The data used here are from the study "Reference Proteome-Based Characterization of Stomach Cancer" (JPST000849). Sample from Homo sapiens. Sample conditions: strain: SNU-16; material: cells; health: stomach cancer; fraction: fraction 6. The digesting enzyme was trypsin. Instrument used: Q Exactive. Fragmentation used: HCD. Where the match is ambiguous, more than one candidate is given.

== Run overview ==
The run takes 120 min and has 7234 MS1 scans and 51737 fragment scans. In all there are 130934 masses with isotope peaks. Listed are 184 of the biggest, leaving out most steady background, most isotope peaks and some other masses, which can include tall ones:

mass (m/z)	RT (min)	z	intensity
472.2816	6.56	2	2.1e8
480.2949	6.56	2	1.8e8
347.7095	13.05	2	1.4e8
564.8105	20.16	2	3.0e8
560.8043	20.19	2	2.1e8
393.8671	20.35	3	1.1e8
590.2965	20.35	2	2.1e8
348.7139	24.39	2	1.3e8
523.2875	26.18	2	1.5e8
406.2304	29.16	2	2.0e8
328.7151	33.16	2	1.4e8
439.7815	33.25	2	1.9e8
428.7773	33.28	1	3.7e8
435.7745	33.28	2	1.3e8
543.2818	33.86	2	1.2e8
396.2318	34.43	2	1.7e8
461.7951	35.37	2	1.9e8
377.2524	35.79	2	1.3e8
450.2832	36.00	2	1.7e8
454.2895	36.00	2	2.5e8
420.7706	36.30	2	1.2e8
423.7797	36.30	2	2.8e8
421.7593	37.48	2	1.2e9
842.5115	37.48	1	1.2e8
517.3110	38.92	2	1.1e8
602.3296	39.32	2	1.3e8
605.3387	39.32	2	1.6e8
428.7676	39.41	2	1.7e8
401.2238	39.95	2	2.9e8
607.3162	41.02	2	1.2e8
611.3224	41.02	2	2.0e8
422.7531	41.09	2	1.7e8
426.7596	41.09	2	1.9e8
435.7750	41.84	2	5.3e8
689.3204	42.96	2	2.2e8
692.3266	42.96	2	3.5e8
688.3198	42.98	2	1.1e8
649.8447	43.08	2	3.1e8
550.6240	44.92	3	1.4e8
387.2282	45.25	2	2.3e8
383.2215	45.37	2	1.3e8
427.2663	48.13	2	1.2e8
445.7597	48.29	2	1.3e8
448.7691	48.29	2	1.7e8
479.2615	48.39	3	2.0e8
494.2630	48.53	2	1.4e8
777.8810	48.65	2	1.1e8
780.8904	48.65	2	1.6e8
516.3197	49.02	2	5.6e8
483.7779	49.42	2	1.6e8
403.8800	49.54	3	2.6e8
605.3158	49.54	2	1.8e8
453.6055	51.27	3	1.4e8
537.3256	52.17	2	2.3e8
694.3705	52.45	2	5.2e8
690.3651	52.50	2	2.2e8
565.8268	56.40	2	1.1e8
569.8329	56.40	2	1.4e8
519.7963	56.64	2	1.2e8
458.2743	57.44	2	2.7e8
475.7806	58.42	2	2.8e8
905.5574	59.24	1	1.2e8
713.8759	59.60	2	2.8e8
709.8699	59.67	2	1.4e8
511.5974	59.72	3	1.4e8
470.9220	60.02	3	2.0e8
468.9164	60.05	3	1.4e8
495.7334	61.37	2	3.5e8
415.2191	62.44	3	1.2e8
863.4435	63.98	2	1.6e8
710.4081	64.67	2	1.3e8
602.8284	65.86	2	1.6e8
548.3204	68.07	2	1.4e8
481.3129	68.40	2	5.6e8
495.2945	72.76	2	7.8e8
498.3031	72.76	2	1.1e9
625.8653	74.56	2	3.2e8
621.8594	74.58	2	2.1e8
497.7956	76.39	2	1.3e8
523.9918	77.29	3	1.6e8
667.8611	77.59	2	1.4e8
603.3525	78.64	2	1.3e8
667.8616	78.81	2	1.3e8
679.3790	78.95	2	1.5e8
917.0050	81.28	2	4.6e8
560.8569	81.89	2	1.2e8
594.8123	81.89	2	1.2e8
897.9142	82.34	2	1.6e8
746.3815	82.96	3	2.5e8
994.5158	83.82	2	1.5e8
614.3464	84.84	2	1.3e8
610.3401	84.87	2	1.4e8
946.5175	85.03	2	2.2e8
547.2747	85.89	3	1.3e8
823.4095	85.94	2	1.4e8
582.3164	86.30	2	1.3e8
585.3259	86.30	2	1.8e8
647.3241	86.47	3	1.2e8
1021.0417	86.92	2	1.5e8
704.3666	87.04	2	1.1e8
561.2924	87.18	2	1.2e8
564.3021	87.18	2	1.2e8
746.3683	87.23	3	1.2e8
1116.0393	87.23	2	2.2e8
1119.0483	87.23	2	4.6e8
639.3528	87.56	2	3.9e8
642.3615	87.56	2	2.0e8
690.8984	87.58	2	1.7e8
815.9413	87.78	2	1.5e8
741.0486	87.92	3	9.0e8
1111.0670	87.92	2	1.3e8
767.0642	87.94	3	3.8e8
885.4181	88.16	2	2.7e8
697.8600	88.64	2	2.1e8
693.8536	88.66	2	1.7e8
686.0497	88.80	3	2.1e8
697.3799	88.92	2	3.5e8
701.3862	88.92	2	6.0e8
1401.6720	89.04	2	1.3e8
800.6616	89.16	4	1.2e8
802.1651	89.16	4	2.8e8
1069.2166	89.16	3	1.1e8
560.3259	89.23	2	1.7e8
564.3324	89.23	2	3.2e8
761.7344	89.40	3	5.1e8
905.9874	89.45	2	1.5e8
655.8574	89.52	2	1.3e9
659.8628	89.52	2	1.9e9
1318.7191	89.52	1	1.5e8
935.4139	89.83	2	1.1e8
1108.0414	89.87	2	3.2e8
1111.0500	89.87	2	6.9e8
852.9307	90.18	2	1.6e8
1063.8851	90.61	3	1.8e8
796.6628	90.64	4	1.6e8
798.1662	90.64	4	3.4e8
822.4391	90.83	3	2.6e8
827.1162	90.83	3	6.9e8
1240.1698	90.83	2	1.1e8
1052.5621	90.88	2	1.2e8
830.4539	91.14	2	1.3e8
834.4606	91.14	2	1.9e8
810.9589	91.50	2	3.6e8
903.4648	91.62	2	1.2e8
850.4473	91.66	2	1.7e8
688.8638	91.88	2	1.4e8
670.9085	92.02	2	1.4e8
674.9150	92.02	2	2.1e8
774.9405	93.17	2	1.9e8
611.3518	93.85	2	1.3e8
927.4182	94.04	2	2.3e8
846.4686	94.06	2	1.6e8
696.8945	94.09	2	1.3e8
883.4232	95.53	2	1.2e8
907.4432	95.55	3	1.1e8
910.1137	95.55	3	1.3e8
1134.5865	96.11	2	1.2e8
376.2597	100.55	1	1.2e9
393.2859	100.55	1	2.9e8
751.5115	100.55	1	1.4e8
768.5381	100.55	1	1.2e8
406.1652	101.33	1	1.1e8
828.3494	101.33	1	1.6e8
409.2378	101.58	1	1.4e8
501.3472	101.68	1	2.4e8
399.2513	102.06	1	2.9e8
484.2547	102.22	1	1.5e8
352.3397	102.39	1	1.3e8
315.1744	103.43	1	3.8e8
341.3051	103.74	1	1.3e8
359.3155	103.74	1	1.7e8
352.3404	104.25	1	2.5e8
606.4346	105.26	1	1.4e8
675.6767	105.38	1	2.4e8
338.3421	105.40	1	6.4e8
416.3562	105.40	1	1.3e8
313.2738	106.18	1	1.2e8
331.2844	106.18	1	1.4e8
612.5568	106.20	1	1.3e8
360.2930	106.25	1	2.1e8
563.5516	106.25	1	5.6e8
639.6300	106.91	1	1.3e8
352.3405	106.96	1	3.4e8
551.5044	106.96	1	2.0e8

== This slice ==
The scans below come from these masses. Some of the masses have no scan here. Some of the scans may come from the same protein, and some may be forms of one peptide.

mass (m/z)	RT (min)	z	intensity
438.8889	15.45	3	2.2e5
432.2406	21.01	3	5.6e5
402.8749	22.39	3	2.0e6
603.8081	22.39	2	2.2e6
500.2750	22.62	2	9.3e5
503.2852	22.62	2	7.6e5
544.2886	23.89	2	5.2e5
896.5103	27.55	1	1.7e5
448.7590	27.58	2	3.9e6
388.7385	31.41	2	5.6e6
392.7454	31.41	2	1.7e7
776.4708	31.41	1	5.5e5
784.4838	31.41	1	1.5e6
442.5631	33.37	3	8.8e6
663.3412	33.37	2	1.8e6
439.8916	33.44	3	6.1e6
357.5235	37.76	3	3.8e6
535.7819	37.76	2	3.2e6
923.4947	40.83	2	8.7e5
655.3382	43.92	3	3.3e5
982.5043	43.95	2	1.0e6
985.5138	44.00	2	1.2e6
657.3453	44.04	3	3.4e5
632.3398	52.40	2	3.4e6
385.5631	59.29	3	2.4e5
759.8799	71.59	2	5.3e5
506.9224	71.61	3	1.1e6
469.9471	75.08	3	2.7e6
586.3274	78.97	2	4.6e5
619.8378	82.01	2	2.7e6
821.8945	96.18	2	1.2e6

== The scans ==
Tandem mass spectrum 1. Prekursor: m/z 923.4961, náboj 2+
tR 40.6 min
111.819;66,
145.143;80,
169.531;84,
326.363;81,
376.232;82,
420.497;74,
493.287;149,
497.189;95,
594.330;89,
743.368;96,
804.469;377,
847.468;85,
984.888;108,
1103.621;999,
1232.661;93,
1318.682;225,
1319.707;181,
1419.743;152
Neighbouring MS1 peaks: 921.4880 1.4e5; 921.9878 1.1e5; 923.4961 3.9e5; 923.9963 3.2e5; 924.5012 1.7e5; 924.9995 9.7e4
Proposed peptide: LAGGQTSQPTTPLTSPQR[+6.0201] [fairly confident, 90%]
Source protein: Ubiquitin conjugation factor E4 B (UBE4B, O95155)
Identified fragments:
  493.287 y_4+
  594.330 y_5+ +T
  804.469 y_7+ +PL
  1103.621 y_10+ +PTT
  1318.682 y_12+ +SQ
  1419.743 y_13+ +T
  743.368 b_8+

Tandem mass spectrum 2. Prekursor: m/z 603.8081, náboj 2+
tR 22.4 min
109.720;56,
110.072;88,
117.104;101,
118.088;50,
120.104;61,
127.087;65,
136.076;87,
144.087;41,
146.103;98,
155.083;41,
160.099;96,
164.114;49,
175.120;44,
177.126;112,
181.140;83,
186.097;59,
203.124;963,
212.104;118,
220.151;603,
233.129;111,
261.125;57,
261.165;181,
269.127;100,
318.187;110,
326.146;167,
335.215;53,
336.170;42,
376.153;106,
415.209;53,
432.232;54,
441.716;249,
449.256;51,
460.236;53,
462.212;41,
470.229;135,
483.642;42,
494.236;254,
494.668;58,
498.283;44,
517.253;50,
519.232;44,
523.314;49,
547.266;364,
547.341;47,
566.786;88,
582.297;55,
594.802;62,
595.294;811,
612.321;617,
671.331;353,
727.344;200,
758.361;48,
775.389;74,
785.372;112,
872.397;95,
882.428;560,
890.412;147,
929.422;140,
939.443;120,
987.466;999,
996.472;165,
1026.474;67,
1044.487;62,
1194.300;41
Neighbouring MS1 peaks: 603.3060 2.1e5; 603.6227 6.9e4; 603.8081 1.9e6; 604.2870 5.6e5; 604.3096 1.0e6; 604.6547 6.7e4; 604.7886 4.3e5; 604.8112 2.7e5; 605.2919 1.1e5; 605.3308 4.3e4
Proposed peptide: GR[+6.0201]PYDYNGPR[+6.0201] [confident, 99%]
Source protein: Protein disulfide-isomerase A4 (PDIA4, P13667)
Identified fragments:
  181.140 y_1+ +R[+6.0201]
  335.215 y_3+ +GP
  449.256 y_4+ +N
  612.321 y_5+ +Y
  727.344 y_6+ +D
  890.412 y_7+ +Y
  987.466 y_8+ +P
  494.236 y_8++
  220.151 b_2+ +GR[+6.0201]
  595.294 b_5+ +PYD
  758.361 b_6+ +Y
  872.397 b_7+ +N
  929.422 b_8+ +G
  1026.474 b_9+ +P
  164.114 y_1-NH3+
  261.165 y_2-NH3+
  318.187 y_3-NH3+
  432.232 y_4-NH3+
  566.786 y_9-NH3++
  203.124 b_2-NH3+
  594.802 p-H2O++
  127.087 int(GP-CO)
  155.083 int(GP)
  233.129 int(PY-CO)
  261.125 int(PY)
  269.127 int(NGP)
  376.153 int(PYD)
  136.076 imm Y

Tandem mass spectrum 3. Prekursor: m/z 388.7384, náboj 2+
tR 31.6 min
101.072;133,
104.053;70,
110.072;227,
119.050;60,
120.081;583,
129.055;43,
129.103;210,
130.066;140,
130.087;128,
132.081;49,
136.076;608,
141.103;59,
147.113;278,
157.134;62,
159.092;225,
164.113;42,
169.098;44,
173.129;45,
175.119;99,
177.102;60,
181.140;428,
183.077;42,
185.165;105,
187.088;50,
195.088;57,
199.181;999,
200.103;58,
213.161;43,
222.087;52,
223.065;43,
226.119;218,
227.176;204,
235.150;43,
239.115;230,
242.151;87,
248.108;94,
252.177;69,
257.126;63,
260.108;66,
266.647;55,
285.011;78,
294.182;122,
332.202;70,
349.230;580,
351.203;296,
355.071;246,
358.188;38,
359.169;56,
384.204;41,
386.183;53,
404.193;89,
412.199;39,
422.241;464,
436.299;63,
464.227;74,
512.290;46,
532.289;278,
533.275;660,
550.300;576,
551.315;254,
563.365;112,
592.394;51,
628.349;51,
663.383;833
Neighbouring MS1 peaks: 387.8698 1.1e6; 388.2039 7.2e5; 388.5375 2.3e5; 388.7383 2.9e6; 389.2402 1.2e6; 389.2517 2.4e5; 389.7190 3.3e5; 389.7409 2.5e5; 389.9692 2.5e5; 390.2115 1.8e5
Proposed peptide: ILQAGFK [confident, 99%]
Source protein: Microtubule-associated protein RP/EB family member 1 (MAPRE1, Q15691)
Identified fragments:
  147.113 y_1+ +K
  294.182 y_2+ +F
  351.203 y_3+ +G
  422.241 y_4+ +A
  550.300 y_5+ +Q
  663.383 y_6+ +L
  227.176 b_2+ +IL
  129.103 y_1-H2O+
  130.087 y_1-NH3+
  533.275 y_5-NH3+
  199.181 a_2+
  200.103 int(QA)
  242.151 int(LQ)
  257.126 int(QAG)
  404.193 int(QAGF)
  101.072 imm Q
  120.081 imm F

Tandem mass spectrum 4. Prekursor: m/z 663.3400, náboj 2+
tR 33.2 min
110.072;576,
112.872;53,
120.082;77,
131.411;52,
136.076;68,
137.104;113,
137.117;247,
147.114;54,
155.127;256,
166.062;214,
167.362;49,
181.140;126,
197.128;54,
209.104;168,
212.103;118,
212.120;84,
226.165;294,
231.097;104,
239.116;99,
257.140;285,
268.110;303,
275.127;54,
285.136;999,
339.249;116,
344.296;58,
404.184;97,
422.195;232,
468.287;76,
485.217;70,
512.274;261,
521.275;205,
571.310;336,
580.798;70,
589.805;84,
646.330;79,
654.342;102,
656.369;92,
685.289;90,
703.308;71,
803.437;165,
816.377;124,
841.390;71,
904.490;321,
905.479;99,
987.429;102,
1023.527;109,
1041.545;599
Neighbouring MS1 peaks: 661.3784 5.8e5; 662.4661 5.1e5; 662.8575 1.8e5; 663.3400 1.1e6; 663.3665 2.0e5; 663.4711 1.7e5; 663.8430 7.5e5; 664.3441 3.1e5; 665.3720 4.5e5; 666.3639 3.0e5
Proposed peptide: FHHTFSTEIAK[+8.0142] [confident, 99%]
Source protein: Protein disulfide-isomerase A4 (PDIA4, P13667)
Identified fragments:
  155.127 y_1+ +K[+8.0142]
  226.165 y_2+ +A
  339.249 y_3+ +I
  468.287 y_4+ +E
  656.369 y_6+ +ST
  803.437 y_7+ +F
  904.490 y_8+ +T
  1041.545 y_9+ +H
  521.275 y_9++
  589.805 y_10++ +H
  285.136 b_2+ +FH
  422.195 b_3+ +H
  987.429 b_8+
  137.117 y_1-H2O+
  1023.527 y_9-H2O+
  512.274 y_9-H2O++
  580.798 y_10-H2O++
  404.184 b_3-H2O+
  485.217 b_8-H2O++
  257.140 a_2+
  654.342 p-H2O++
  231.097 int(TE)
  239.116 int(HT)
  275.127 int(HH)
  110.072 imm H
  120.082 imm F

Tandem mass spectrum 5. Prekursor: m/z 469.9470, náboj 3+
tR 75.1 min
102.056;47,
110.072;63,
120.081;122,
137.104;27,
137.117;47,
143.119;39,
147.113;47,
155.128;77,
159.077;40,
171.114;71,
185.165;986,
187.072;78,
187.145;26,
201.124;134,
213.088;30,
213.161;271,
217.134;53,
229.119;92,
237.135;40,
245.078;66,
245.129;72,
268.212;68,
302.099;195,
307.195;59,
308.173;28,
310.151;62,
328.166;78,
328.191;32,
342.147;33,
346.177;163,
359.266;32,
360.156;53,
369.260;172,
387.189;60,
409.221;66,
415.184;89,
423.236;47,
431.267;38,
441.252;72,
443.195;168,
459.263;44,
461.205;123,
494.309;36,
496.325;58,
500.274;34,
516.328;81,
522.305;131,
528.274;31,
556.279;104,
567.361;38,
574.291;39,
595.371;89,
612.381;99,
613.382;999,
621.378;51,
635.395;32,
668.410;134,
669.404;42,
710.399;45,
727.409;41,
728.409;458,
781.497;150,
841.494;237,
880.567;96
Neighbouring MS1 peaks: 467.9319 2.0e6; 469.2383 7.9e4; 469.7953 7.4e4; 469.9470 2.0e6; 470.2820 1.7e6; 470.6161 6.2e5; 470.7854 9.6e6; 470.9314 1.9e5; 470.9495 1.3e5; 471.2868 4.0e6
Proposed peptide: LGEDIVITAHVLK [fairly confident, 90%]
Source protein: Acyl-coenzyme A thioesterase 13 (ACOT13, Q9NPJ3)
Identified fragments:
  147.113 y_1+ +K
  359.266 y_3+ +VL
  496.325 y_4+ +H
  567.361 y_5+ +A
  668.410 y_6+ +T
  781.497 y_7+ +I
  880.567 y_8+ +V
  171.114 b_2+ +LG
  415.184 b_4+ +ED
  528.274 b_5+ +I
  143.119 a_2+
  387.189 a_4+
  500.274 a_5+
  102.056 imm E
  110.072 imm H

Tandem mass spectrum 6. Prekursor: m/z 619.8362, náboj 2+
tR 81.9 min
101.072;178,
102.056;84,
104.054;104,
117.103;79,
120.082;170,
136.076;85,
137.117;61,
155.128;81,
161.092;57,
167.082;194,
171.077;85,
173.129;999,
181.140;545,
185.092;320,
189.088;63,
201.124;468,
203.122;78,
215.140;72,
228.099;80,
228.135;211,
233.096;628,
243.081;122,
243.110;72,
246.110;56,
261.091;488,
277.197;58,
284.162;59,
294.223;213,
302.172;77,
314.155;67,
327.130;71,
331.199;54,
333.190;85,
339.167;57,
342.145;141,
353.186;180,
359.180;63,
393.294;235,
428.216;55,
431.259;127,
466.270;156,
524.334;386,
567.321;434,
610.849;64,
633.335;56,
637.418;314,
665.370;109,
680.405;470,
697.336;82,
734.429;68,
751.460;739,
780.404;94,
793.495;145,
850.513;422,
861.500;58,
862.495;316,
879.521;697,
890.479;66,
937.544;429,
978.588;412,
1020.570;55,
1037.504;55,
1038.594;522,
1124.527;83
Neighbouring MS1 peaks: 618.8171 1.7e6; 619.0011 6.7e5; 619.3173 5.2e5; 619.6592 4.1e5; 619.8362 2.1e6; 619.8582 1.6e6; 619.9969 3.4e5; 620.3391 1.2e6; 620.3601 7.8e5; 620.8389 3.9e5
Proposed peptide: EMVQNLMVLR[+6.0201] [fairly confident, 90%]
Source protein: Glucose-6-phosphate 1-dehydrogenase (G6PD, P11413)
Identified fragments:
  181.140 y_1+ +R[+6.0201]
  294.223 y_2+ +L
  393.294 y_3+ +V
  524.334 y_4+ +M
  637.418 y_5+ +L
  751.460 y_6+ +N
  879.521 y_7+ +Q
  978.588 y_8+ +V
  261.091 b_2+ +EM
  277.197 y_2-NH3+
  734.429 y_6-NH3+
  862.495 y_7-NH3+
  243.081 b_2-H2O+
  342.145 b_3-H2O+
  697.336 b_6-H2O+
  102.056 a_1+
  233.096 a_2+
  228.135 int(VQ)
  243.110 int(QN)
  101.072 imm Q
  104.054 imm M

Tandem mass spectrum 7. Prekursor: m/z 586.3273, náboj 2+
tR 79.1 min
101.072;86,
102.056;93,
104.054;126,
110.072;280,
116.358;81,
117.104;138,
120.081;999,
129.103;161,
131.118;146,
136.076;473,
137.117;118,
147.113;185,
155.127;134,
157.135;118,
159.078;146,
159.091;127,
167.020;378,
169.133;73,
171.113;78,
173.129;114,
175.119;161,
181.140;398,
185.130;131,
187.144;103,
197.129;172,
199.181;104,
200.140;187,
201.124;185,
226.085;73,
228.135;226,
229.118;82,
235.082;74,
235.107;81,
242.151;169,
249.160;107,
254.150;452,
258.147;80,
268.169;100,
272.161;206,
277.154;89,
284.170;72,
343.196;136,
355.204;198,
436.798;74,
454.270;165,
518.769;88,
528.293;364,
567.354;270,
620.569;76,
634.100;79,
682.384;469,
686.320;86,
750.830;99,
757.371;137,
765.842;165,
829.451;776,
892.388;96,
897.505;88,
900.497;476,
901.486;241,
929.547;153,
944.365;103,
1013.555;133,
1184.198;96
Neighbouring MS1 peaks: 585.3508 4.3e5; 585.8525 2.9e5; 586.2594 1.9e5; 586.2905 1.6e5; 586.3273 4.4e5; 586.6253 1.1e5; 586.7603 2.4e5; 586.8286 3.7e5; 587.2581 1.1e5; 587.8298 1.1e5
Proposed peptide: ASLAFDLVSSR[+6.0201] [confident, 99%]
Source protein: Transmembrane anterior posterior transformation protein 1 homolog (TAPT1, Q6NXT6)
Identified fragments:
  181.140 y_1+ +R[+6.0201]
  268.169 y_2+ +S
  355.204 y_3+ +S
  454.270 y_4+ +V
  567.354 y_5+ +L
  682.384 y_6+ +D
  829.451 y_7+ +F
  900.497 y_8+ +A
  1013.555 y_9+ +L
  159.078 b_2+ +AS
  272.161 b_3+ +L
  343.196 b_4+ +A
  254.150 b_3-H2O+
  157.135 int(LA-CO)
  173.129 int(SL-CO)
  185.130 int(LA)
  201.124 int(SL)
  229.118 int(DL)
  120.081 imm F

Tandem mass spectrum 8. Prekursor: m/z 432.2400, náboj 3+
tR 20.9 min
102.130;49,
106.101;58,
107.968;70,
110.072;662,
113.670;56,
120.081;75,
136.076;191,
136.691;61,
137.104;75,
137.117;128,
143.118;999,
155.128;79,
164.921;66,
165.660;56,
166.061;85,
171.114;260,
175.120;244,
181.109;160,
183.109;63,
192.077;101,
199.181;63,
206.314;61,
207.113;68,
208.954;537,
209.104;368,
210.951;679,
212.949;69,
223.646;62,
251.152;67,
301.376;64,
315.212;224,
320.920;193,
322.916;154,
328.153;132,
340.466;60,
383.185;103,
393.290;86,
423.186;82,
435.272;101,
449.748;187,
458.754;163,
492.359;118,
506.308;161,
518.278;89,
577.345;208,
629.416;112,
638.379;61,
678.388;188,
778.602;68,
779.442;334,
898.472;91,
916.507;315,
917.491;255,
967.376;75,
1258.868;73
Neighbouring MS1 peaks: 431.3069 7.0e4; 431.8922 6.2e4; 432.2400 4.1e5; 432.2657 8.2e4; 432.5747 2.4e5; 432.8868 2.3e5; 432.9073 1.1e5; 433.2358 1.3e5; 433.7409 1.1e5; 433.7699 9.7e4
Proposed peptide: AVAHHTTAAFIR [confident, 99%]
Source protein: 26S proteasome regulatory subunit 6B (PSMC4, P43686)
Identified fragments:
  175.120 y_1+ +R
  435.272 y_3+ +FI
  506.308 y_4+ +A
  577.345 y_5+ +A
  678.388 y_6+ +T
  779.442 y_7+ +T
  916.507 y_8+ +H
  458.754 y_8++
  171.114 b_2+ +AV
  449.748 y_8-H2O++
  518.278 y_9-H2O++
  143.118 a_2+
  181.109 int(AH-CO)
  209.104 int(AH)
  110.072 imm H
  120.081 imm F

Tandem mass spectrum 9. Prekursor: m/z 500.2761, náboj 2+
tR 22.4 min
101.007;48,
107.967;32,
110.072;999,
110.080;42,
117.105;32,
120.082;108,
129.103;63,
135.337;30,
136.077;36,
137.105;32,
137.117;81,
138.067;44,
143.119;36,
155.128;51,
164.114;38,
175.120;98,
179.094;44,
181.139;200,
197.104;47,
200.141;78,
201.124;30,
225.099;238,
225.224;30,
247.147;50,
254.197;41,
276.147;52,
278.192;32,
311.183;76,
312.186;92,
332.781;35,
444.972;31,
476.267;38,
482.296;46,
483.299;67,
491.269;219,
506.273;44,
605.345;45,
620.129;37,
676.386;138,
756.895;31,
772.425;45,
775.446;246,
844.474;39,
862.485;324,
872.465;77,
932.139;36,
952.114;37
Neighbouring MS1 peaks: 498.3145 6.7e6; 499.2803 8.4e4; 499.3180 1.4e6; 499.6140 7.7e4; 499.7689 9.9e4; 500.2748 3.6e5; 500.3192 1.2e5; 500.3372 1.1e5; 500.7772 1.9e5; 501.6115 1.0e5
Proposed peptide: HSVAVMTVR [confident, 99%]
Source protein: Serine/threonine-protein kinase RIO1 (RIOK1, Q9BRS2)
Identified fragments:
  175.120 y_1+ +R
  506.273 y_4+ +MTV
  605.345 y_5+ +V
  676.386 y_6+ +A
  775.446 y_7+ +V
  862.485 y_8+ +S
  225.099 b_2+ +HS
  844.474 y_8-H2O+
  476.267 b_5-H2O+
  197.104 a_2+
  491.269 p-H2O++
  201.124 int(TV)
  110.072 imm H

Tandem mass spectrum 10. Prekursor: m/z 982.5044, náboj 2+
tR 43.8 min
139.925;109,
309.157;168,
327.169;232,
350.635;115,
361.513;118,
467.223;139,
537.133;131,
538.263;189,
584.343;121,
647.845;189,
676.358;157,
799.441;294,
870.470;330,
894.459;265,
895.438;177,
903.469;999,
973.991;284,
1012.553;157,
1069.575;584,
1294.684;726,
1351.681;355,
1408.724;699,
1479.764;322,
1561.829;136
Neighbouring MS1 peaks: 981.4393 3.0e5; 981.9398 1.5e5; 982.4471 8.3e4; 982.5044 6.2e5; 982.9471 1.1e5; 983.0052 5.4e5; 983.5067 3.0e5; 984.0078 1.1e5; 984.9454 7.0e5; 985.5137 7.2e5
Proposed peptide: ASPAGTAGGPGAGAAAGGTGPLAAR [fairly confident, 90%]
Source protein: Transcription initiation factor TFIID subunit 10 (TAF10, Q12962)
Identified fragments:
  584.343 y_6+
  799.441 y_9+ +GGT
  870.470 y_10+ +A
  1012.553 y_12+ +AA
  1069.575 y_13+ +G
  1294.684 y_16+ +PGA
  647.845 y_16++
  676.358 y_17++ +G
  1408.724 y_18+ +G
  1479.764 y_19+ +A
  903.469 y_23++
  327.169 b_4+
  895.438 b_12+
  894.459 y_23-H2O++
  309.157 b_4-H2O+
  467.223 b_6-H2O+
  538.263 b_7-H2O+
  973.991 p-NH3++

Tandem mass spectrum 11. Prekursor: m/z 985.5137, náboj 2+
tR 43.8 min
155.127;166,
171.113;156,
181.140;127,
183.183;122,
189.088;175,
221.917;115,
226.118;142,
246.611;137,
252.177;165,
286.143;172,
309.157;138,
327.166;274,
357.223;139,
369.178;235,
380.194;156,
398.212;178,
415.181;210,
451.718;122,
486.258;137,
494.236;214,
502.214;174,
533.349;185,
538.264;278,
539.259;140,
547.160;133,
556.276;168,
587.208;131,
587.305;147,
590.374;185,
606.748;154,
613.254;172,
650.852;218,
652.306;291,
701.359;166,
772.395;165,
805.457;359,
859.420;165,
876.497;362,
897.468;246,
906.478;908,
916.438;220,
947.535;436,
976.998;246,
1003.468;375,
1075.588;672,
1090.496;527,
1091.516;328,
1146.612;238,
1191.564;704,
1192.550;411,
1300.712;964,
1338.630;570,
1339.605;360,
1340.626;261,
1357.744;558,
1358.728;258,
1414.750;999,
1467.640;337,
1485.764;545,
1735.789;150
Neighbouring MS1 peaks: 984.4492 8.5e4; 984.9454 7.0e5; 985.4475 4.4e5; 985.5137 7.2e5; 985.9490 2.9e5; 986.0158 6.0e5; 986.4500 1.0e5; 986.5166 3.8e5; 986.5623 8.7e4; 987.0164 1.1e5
Compared with scan 10, this peptide measures about 6.02 Da heavier. The peaks in common include that scan's b_4+. Moved by the same mass: that scan's y_6+ to 590.374, y_9+ to 805.457, y_10+ to 876.497, y_13+ to 1075.588, y_16+ to 1300.712.
Proposed peptide: ASPAGTAGGPGAGAAAGGTGPLAAR[+6.0201] [confident, 99%]
Source protein: Transcription initiation factor TFIID subunit 10 (TAF10, Q12962)
Identified fragments:
  181.140 y_1+ +R[+6.0201]
  252.177 y_2+ +A
  533.349 y_5+ +PLA
  590.374 y_6+ +G
  805.457 y_9+ +GGT
  876.497 y_10+ +A
  947.535 y_11+ +A
  1075.588 y_13+ +GA
  1146.612 y_14+ +A
  1300.712 y_16+ +PG
  650.852 y_16++
  1357.744 y_17+ +G
  1414.750 y_18+ +G
  1485.764 y_19+ +A
  906.478 y_23++
  327.166 b_4+
  556.276 b_7+ +GTA
  897.468 y_23-H2O++
  309.157 b_4-H2O+
  538.264 b_7-H2O+
  652.306 b_9-H2O+
  976.998 p-NH3++
  226.118 int(PAG)

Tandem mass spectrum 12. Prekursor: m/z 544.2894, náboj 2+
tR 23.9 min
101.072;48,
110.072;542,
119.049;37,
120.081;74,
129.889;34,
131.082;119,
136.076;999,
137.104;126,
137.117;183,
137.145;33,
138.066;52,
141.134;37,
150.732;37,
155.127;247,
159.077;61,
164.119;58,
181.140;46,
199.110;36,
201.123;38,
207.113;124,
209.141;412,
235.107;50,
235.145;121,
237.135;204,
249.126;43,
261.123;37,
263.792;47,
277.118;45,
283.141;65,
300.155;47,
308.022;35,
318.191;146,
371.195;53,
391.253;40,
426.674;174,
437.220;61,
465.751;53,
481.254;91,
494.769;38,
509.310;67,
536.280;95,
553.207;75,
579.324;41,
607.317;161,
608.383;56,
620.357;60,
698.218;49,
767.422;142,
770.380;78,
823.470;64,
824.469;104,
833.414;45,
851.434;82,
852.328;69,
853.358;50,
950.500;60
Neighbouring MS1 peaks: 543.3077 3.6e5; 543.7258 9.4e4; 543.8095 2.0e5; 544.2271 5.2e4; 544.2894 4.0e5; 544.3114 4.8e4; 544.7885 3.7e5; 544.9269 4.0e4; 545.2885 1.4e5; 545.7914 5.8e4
Proposed peptide: HVEAVAYYK[+8.0142] [confident, 99%]
Source protein: Small glutamine-rich tetratricopeptide repeat-containing protein alpha (SGTA, O43765)
Identified fragments:
  155.127 y_1+ +K[+8.0142]
  318.191 y_2+ +Y
  481.254 y_3+ +Y
  851.434 y_7+
  950.500 y_8+ +V
  237.135 b_2+ +HV
  437.220 b_4+ +EA
  536.280 b_5+ +V
  607.317 b_6+ +A
  770.380 b_7+ +Y
  137.117 y_1-H2O+
  833.414 y_7-H2O+
  209.141 a_2+
  579.324 a_6+
  207.113 int(AY-CO)
  235.107 int(AY)
  300.155 int(VEA)
  371.195 int(EAVA)
  110.072 imm H
  136.076 imm Y

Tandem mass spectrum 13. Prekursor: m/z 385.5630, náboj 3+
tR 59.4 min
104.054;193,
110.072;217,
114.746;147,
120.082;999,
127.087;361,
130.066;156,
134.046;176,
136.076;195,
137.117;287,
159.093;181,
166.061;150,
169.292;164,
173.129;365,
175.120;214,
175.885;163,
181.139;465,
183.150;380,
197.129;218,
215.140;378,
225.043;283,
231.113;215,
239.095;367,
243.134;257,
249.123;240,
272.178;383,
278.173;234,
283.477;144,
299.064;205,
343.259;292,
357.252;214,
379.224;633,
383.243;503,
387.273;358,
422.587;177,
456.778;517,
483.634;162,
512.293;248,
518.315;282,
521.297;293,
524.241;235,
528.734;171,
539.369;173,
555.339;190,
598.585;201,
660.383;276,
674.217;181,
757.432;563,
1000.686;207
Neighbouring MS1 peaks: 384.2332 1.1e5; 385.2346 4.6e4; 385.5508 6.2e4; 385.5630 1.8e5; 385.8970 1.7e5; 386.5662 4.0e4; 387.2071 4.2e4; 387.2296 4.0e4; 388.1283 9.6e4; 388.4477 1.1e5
Proposed peptide: IEFPLPDR[+6.0201]R[+6.0201] [confident, 99%]
Source protein: 26S proteasome regulatory subunit 6B (PSMC4, P43686)
Identified fragments:
  181.139 y_1+ +R[+6.0201]
  343.259 y_2+ +R[+6.0201]
  555.339 y_4+ +PD
  278.173 y_4++
  383.243 y_6++ +PL
  456.778 y_7++ +F
  521.297 y_8++ +E
  243.134 b_2+ +IE
  512.293 y_8-H2O++
  215.140 a_2+
  120.082 imm F

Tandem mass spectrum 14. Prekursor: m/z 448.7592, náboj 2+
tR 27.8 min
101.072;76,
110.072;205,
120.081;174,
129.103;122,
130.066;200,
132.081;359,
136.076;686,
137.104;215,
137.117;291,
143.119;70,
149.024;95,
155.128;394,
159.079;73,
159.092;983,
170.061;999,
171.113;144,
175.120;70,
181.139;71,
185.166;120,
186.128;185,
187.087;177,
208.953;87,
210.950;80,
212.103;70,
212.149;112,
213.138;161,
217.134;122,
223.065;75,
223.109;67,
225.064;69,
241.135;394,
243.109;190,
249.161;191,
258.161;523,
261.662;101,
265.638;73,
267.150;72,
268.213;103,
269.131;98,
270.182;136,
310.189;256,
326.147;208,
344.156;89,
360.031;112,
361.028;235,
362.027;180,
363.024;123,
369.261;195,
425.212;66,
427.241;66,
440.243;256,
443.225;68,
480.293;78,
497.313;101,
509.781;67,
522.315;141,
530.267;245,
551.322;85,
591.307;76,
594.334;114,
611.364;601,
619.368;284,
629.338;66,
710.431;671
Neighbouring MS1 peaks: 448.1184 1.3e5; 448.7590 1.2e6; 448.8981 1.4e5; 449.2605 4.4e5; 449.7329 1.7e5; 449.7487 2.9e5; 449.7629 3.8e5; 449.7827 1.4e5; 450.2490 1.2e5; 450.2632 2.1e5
Proposed peptide: WVNQTLK[+8.0142] [confident, 99%]
Source protein: Plastin-1 (PLS1, Q14651)
Identified fragments:
  155.128 y_1+ +K[+8.0142]
  268.213 y_2+ +L
  369.261 y_3+ +T
  497.313 y_4+ +Q
  249.161 y_4++
  611.364 y_5+ +N
  710.431 y_6+ +V
  137.117 y_1-H2O+
  480.293 y_4-NH3+
  594.334 y_5-NH3+
  258.161 a_2+
  440.243 p-NH3++
  326.147 int(NQT-H2O)
  344.156 int(NQT)
  443.225 int(VNQT)
  101.072 imm Q
  159.092 imm W

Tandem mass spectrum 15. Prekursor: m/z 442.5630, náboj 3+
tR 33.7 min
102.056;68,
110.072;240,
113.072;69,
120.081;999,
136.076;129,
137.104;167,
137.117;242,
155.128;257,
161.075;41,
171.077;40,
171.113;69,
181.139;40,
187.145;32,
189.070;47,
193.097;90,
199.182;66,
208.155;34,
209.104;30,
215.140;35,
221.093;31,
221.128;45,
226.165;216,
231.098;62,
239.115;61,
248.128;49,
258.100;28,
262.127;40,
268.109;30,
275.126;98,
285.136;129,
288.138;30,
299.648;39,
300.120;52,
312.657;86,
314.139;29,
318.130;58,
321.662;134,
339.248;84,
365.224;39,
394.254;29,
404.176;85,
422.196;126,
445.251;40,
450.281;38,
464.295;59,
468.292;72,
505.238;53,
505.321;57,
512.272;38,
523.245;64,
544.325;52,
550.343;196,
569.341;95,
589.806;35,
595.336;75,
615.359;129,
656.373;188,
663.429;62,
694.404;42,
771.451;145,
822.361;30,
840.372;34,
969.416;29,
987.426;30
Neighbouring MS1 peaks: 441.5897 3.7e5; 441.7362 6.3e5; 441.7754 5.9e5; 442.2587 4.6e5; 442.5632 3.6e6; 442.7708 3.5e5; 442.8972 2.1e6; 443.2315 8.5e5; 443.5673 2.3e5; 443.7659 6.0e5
Same neutral mass as scan 4, in a different charge state and at about the same time. Shared peaks include that scan's b_3+, b_8+, y_1+, y_2+, y_3+, y_4+, y_6+ and y_10++.
Proposed peptide: FHHTFSTEIAK[+8.0142] [confident, 99%]
Source protein: Protein disulfide-isomerase A4 (PDIA4, P13667)
Identified fragments:
  155.128 y_1+ +K[+8.0142]
  226.165 y_2+ +A
  339.248 y_3+ +I
  468.292 y_4+ +E
  569.341 y_5+ +T
  656.373 y_6+ +S
  589.806 y_10++
  285.136 b_2+ +FH
  422.196 b_3+ +H
  523.245 b_4+ +T
  262.127 b_4++
  987.426 b_8+
  137.117 y_1-H2O+
  208.155 y_2-H2O+
  450.281 y_4-H2O+
  512.272 y_9-H2O++
  505.238 b_4-H2O+
  840.372 b_7-H2O+
  969.416 b_8-H2O+
  231.098 int(TE)
  239.115 int(HT)
  275.126 int(HH)
  300.120 int(STE-H2O)
  318.130 int(STE)
  102.056 imm E
  110.072 imm H
  120.081 imm F

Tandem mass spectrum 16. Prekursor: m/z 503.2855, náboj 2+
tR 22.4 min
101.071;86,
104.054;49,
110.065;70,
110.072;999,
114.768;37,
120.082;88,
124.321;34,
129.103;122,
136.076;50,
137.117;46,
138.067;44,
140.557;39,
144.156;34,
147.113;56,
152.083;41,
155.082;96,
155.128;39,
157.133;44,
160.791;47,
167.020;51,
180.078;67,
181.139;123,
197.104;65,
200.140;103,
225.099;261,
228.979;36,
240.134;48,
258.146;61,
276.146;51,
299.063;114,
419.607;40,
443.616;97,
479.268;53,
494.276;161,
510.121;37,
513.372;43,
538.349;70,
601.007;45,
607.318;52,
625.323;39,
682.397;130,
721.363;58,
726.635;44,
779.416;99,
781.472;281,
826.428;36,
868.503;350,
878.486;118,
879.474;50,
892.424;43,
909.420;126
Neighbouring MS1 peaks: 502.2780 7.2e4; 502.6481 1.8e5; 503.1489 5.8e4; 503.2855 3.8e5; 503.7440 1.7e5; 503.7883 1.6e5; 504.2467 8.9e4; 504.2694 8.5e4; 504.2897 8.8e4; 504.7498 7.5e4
Relative to scan 9, the neutral mass is about 6.02 Da heavier. Shared peaks include scan 9's b_2+. Shifted by that mass: scan 9's y_1+ to 181.139, y_6+ to 682.397, y_7+ to 781.472, y_8+ to 868.503.
Proposed peptide: HSVAVMTVR[+6.0201] [confident, 99%]
Source protein: Serine/threonine-protein kinase RIO1 (RIOK1, Q9BRS2)
Identified fragments:
  181.139 y_1+ +R[+6.0201]
  682.397 y_6+
  781.472 y_7+ +V
  868.503 y_8+ +S
  225.099 b_2+ +HS
  494.276 b_5+ +VAV
  197.104 a_2+
  240.134 int(SVA-H2O)
  258.146 int(SVA)
  104.054 imm M
  110.072 imm H

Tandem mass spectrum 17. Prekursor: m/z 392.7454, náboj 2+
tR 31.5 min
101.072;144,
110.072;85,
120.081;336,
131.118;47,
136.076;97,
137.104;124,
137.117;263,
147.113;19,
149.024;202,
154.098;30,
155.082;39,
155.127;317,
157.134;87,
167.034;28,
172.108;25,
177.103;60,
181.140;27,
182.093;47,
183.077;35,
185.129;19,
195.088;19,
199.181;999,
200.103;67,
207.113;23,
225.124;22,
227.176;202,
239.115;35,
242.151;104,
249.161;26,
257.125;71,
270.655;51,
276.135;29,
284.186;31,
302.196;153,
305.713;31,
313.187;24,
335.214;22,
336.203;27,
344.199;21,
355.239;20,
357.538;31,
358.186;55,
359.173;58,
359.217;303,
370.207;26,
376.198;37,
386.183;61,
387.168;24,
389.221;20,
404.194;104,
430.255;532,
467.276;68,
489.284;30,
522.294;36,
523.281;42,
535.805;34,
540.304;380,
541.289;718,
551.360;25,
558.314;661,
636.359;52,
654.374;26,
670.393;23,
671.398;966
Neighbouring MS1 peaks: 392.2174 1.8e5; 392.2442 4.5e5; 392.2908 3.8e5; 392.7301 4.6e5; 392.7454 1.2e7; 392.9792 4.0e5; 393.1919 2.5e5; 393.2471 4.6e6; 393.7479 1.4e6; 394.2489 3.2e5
Relative to scan 3, this peptide measures about 8.01 Da heavier. The peaks in common include that scan's b_2+. Moved by the same mass: scan 3's y_1+ to 155.127, y_2+ to 302.196, y_3+ to 359.217, y_4+ to 430.255, y_5+ to 558.314.
Proposed peptide: ILQAGFK[+8.0142] [confident, 99%]
Source protein: Microtubule-associated protein RP/EB family member 1 (MAPRE1, Q15691)
Identified fragments:
  155.127 y_1+ +K[+8.0142]
  302.196 y_2+ +F
  359.217 y_3+ +G
  430.255 y_4+ +A
  558.314 y_5+ +Q
  671.398 y_6+ +L
  336.203 y_6++
  227.176 b_2+ +IL
  355.239 b_3+ +Q
  137.117 y_1-H2O+
  284.186 y_2-H2O+
  541.289 y_5-NH3+
  654.374 y_6-NH3+
  199.181 a_2+
  172.108 int(QA-CO)
  200.103 int(QA)
  242.151 int(LQ)
  257.125 int(QAG)
  276.135 int(AGF)
  313.187 int(LQA)
  370.207 int(LQAG)
  404.194 int(QAGF)
  101.072 imm Q
  120.081 imm F

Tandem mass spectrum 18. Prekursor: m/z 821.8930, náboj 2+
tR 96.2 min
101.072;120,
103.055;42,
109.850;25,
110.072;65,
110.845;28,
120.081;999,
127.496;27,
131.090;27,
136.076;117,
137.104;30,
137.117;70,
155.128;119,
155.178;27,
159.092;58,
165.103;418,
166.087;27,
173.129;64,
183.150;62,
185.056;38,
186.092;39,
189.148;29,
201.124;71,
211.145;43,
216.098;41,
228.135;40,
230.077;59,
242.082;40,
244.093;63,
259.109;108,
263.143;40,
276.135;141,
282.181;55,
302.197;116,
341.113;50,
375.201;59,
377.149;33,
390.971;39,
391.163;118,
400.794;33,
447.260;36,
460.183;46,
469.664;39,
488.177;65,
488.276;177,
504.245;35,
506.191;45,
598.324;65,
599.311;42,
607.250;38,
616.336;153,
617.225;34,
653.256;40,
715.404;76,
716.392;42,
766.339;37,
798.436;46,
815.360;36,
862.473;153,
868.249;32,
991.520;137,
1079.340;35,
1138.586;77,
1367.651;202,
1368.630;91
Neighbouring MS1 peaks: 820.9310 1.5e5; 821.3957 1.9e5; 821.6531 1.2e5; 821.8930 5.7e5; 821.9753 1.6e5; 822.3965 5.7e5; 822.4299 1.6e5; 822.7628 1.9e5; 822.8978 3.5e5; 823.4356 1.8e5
Proposed peptide: FQDNFEFVQWFK[+8.0142] [confident, 99%]
Source protein: Microtubule-associated protein RP/EB family member 1 (MAPRE1, Q15691)
Identified fragments:
  155.128 y_1+ +K[+8.0142]
  302.197 y_2+ +F
  488.276 y_3+ +W
  616.336 y_4+ +Q
  715.404 y_5+ +V
  862.473 y_6+ +F
  991.520 y_7+ +E
  1138.586 y_8+ +F
  1367.651 y_10+ +DN
  276.135 b_2+ +FQ
  391.163 b_3+ +D
  137.117 y_1-H2O+
  598.324 y_4-H2O+
  599.311 y_4-NH3+
  259.109 b_2-NH3+
  488.177 b_4-NH3+
  216.098 int(QD-CO)
  228.135 int(VQ)
  230.077 int(DN)
  244.093 int(QD)
  375.201 int(FVQ)
  377.149 int(DNF)
  504.245 int(EFVQ)
  506.191 int(DNFE)
  101.072 imm Q
  120.081 imm F
  159.092 imm W

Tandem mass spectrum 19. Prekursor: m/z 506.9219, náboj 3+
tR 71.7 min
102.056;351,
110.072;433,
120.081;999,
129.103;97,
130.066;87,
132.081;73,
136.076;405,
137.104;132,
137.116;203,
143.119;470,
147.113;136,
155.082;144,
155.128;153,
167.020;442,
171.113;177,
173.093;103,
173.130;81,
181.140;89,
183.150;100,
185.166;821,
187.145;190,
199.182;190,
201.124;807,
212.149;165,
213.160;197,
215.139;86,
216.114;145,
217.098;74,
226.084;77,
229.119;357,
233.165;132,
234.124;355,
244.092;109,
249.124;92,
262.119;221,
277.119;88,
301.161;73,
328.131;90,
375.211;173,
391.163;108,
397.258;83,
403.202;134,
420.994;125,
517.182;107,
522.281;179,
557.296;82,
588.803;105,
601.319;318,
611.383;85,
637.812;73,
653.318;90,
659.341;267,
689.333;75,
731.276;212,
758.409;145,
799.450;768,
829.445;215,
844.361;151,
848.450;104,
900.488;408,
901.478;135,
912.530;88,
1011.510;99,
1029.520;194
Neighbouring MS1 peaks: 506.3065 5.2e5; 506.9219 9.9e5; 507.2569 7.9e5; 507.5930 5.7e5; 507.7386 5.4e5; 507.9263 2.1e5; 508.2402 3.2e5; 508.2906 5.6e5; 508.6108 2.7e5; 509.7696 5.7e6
Proposed peptide: VENFEAAVHFYGK[+8.0142] [confident, 99%]
Source protein: Small glutamine-rich tetratricopeptide repeat-containing protein alpha (SGTA, O43765)
Identified fragments:
  155.128 y_1+ +K[+8.0142]
  212.149 y_2+ +G
  375.211 y_3+ +Y
  522.281 y_4+ +F
  659.341 y_5+ +H
  758.409 y_6+ +V
  829.445 y_7+ +A
  900.488 y_8+ +A
  1029.520 y_9+ +E
  588.803 y_10++ +F
  229.119 b_2+ +VE
  137.116 y_1-H2O+
  1011.510 y_9-H2O+
  201.124 a_2+
  391.163 int(ENF)
  102.056 imm E
  110.072 imm H
  120.081 imm F
  136.076 imm Y

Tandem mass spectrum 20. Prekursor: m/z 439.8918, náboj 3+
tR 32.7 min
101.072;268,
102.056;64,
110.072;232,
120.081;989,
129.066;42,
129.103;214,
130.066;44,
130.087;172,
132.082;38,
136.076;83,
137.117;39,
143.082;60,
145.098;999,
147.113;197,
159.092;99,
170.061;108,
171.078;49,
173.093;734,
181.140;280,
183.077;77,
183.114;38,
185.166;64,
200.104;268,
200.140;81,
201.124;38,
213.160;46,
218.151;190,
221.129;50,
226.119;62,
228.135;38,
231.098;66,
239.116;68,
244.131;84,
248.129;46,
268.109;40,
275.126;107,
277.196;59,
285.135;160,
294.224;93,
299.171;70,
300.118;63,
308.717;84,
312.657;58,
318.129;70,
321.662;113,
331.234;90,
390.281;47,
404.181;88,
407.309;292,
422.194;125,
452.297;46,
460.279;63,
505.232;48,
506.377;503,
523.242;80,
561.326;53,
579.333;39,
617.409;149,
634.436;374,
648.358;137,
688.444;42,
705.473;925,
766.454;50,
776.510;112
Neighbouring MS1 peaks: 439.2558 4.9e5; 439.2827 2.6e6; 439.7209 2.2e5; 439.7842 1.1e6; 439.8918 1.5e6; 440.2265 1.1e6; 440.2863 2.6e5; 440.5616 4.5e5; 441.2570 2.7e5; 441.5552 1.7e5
Against scan 4, the neutral mass is about 8.01 Da lighter. The peaks in common include scan 4's b_2+ and b_3+. Moved by the same mass: scan 4's y_1+ to 147.113, y_2+ to 218.151, y_3+ to 331.234, y_4+ to 460.279, y_6+ to 648.358.
Proposed peptide: FHHTFSTEIAK [confident, 99%]
Source protein: Protein disulfide-isomerase A4 (PDIA4, P13667)
Identified fragments:
  147.113 y_1+ +K
  218.151 y_2+ +A
  331.234 y_3+ +I
  460.279 y_4+ +E
  561.326 y_5+ +T
  648.358 y_6+ +S
  285.135 b_2+ +FH
  422.194 b_3+ +H
  523.242 b_4+ +T
  129.103 y_1-H2O+
  130.087 y_1-NH3+
  200.140 y_2-H2O+
  201.124 y_2-NH3+
  404.181 b_3-H2O+
  505.232 b_4-H2O+
  300.118 int(STE-H2O)
  318.129 int(STE)
  102.056 imm E
  110.072 imm H
  120.081 imm F

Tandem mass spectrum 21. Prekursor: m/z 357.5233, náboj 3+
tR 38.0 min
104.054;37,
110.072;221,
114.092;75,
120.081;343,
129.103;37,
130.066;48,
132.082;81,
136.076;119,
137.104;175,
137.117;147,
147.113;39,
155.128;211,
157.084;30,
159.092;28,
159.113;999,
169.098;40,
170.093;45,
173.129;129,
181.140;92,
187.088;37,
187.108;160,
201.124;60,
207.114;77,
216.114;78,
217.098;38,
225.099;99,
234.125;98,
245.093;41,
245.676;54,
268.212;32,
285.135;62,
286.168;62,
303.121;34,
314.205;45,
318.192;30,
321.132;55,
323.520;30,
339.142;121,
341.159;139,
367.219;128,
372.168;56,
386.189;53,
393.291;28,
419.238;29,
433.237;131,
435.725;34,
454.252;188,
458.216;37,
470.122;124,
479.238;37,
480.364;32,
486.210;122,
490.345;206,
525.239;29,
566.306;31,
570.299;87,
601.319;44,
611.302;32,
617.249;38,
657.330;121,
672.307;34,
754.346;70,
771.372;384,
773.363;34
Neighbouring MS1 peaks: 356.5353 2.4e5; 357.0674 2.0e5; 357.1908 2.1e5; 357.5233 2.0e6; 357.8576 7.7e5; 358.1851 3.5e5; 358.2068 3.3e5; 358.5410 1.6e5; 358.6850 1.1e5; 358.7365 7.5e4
Proposed peptide: LSVNSHFMK[+8.0142] [confident, 99%]
Source protein: Acyl carrier protein, mitochondrial (NDUFAB1, O14561)
Identified fragments:
  155.128 y_1+ +K[+8.0142]
  286.168 y_2+ +M
  433.237 y_3+ +F
  570.299 y_4+ +H
  657.330 y_5+ +S
  771.372 y_6+ +N
  386.189 y_6++
  435.725 y_7++ +V
  479.238 y_8++ +S
  201.124 b_2+ +LS
  137.117 y_1-H2O+
  754.346 y_6-NH3+
  173.129 a_2+
  321.132 int(NSH-H2O)
  339.142 int(NSH)
  372.168 int(SHF)
  486.210 int(NSHF)
  104.054 imm M
  110.072 imm H
  120.081 imm F

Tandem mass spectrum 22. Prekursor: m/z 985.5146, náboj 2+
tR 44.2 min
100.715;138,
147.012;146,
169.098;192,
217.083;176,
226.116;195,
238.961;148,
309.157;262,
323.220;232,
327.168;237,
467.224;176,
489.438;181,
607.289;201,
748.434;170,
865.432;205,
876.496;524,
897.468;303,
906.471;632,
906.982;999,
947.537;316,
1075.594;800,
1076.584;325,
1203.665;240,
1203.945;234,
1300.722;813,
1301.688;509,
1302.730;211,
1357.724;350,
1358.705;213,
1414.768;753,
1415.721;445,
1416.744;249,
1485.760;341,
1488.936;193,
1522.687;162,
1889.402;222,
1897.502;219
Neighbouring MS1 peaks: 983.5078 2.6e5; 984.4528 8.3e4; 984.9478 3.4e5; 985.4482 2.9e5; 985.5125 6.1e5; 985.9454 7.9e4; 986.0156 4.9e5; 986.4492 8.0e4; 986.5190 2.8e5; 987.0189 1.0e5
Same precursor as scan 11 and at about the same time. Shared peaks include scan 11's y_10+, y_11+, y_13+, y_16+, y_17+, y_18+, y_19+ and y_23++.
Proposed peptide: ASPAGTAGGPGAGAAAGGTGPLAAR[+6.0201] [confident, 99%]
Source protein: Transcription initiation factor TFIID subunit 10 (TAF10, Q12962)
Identified fragments:
  323.220 y_3+ +AAR[+6.0201]
  748.434 y_8+
  876.496 y_10+ +AG
  947.537 y_11+ +A
  1075.594 y_13+ +GA
  1203.665 y_15+ +GA
  1300.722 y_16+ +P
  1357.724 y_17+ +G
  1414.768 y_18+ +G
  1485.760 y_19+ +A
  906.471 y_23++
  327.168 b_4+
  897.468 y_23-H2O++
  309.157 b_4-H2O+
  467.224 b_6-H2O+
  169.098 int(PA)
  226.116 int(PAG)

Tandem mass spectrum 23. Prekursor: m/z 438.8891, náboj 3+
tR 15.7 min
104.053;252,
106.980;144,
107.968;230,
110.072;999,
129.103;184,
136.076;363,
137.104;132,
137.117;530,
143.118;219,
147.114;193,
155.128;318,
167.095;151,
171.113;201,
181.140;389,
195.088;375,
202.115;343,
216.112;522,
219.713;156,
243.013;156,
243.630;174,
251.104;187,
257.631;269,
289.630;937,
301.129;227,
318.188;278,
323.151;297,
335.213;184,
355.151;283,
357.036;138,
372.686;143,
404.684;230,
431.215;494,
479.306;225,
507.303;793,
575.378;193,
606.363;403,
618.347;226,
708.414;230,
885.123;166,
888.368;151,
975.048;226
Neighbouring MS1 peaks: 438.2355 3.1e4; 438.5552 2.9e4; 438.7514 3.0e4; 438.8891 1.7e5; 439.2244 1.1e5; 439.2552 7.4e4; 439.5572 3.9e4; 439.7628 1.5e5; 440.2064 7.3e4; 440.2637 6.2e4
Proposed peptide: HGVHM[+15.9949]MVATPGR[+6.0201] [leaning, 80%]; alternatively HGVHMM[+15.9949]VATPGR[+6.0201] [doubtful, 20%]
Positional isomers that this scan does not fully resolve.
Source protein: Probable ATP-dependent RNA helicase DDX41 (DDX41, Q9UJV9)
Identified fragments (best match):
  181.140 y_1+ +R[+6.0201]
  335.213 y_3+ +PG
  507.303 y_5+ +AT
  606.363 y_6+ +V
  195.088 b_2+ +HG
  431.215 b_4+ +VH
  216.112 b_4++
  289.630 b_5++ +M[+15.9949]
  355.151 b_6++ +M
  404.684 b_7++ +V
  318.188 y_3-NH3+
  167.095 a_2+
  143.118 int(VA-CO)
  171.113 int(VA)
  104.053 imm M
  110.072 imm H

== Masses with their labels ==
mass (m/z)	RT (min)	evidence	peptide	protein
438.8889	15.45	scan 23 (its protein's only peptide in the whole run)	HGVHM[+15.9949]MVATPGR[+6.0201] (site uncertain)	DDX41 (rests on one peptide)
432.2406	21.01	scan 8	AVAHHTTAAFIR	PSMC4
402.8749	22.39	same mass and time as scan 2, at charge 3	GR[+6.0201]PYDYNGPR[+6.0201]	PDIA4
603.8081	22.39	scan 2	GR[+6.0201]PYDYNGPR[+6.0201]	PDIA4
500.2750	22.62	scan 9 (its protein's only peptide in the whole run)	HSVAVMTVR	RIOK1 (rests on one peptide)
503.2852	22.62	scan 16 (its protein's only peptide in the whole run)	HSVAVMTVR[+6.0201]	RIOK1 (rests on one peptide)
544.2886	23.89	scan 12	HVEAVAYYK[+8.0142]	SGTA
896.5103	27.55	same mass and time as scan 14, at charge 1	WVNQTLK[+8.0142]	PLS1
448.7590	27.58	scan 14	WVNQTLK[+8.0142]	PLS1
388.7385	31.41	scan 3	ILQAGFK	MAPRE1
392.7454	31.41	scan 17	ILQAGFK[+8.0142]	MAPRE1
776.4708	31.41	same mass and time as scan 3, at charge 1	ILQAGFK	MAPRE1
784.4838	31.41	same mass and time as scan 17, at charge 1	ILQAGFK[+8.0142]	MAPRE1
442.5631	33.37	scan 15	FHHTFSTEIAK[+8.0142]	PDIA4
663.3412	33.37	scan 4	FHHTFSTEIAK[+8.0142]	PDIA4
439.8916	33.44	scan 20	FHHTFSTEIAK	PDIA4
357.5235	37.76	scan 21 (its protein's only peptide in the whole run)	LSVNSHFMK[+8.0142]	NDUFAB1 (rests on one peptide)
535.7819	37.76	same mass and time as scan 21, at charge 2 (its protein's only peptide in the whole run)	LSVNSHFMK[+8.0142]	NDUFAB1 (rests on one peptide)
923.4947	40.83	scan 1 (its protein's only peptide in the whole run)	LAGGQTSQPTTPLTSPQR[+6.0201]	UBE4B (rests on one peptide)
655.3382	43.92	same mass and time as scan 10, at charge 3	ASPAGTAGGPGAGAAAGGTGPLAAR	TAF10
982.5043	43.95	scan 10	ASPAGTAGGPGAGAAAGGTGPLAAR	TAF10
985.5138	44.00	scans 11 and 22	ASPAGTAGGPGAGAAAGGTGPLAAR[+6.0201]	TAF10
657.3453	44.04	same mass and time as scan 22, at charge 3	ASPAGTAGGPGAGAAAGGTGPLAAR[+6.0201]	TAF10
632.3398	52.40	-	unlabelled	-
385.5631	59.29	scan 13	IEFPLPDR[+6.0201]R[+6.0201]	PSMC4
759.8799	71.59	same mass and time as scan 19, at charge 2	VENFEAAVHFYGK[+8.0142]	SGTA
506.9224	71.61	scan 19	VENFEAAVHFYGK[+8.0142]	SGTA
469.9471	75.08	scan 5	LGEDIVITAHVLK	ACOT13
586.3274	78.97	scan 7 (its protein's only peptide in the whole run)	ASLAFDLVSSR[+6.0201]	TAPT1 (rests on one peptide)
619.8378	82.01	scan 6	EMVQNLMVLR[+6.0201]	G6PD
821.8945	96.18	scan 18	FQDNFEFVQWFK[+8.0142]	MAPRE1

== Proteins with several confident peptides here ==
- Scans 2, 4, 15 and 20: 2 peptides of Protein disulfide-isomerase A4 (PDIA4, P13667). These scans cover residues 261-270 and 336-346 of its 645 residues.
- Scans 3, 17 and 18: 2 peptides of Microtubule-associated protein RP/EB family member 1 (MAPRE1, Q15691). These scans cover residues 77-83 and 101-112 of its 268 residues.
- Scans 8 and 13: 2 peptides of 26S proteasome regulatory subunit 6B (PSMC4, P43686). These scans cover residues 218-229 and 331-339 of its 418 residues.
- Scans 12 and 19: 2 peptides of Small glutamine-rich tetratricopeptide repeat-containing protein alpha (SGTA, O43765). These scans cover residues 104-116 and 175-183 of its 313 residues.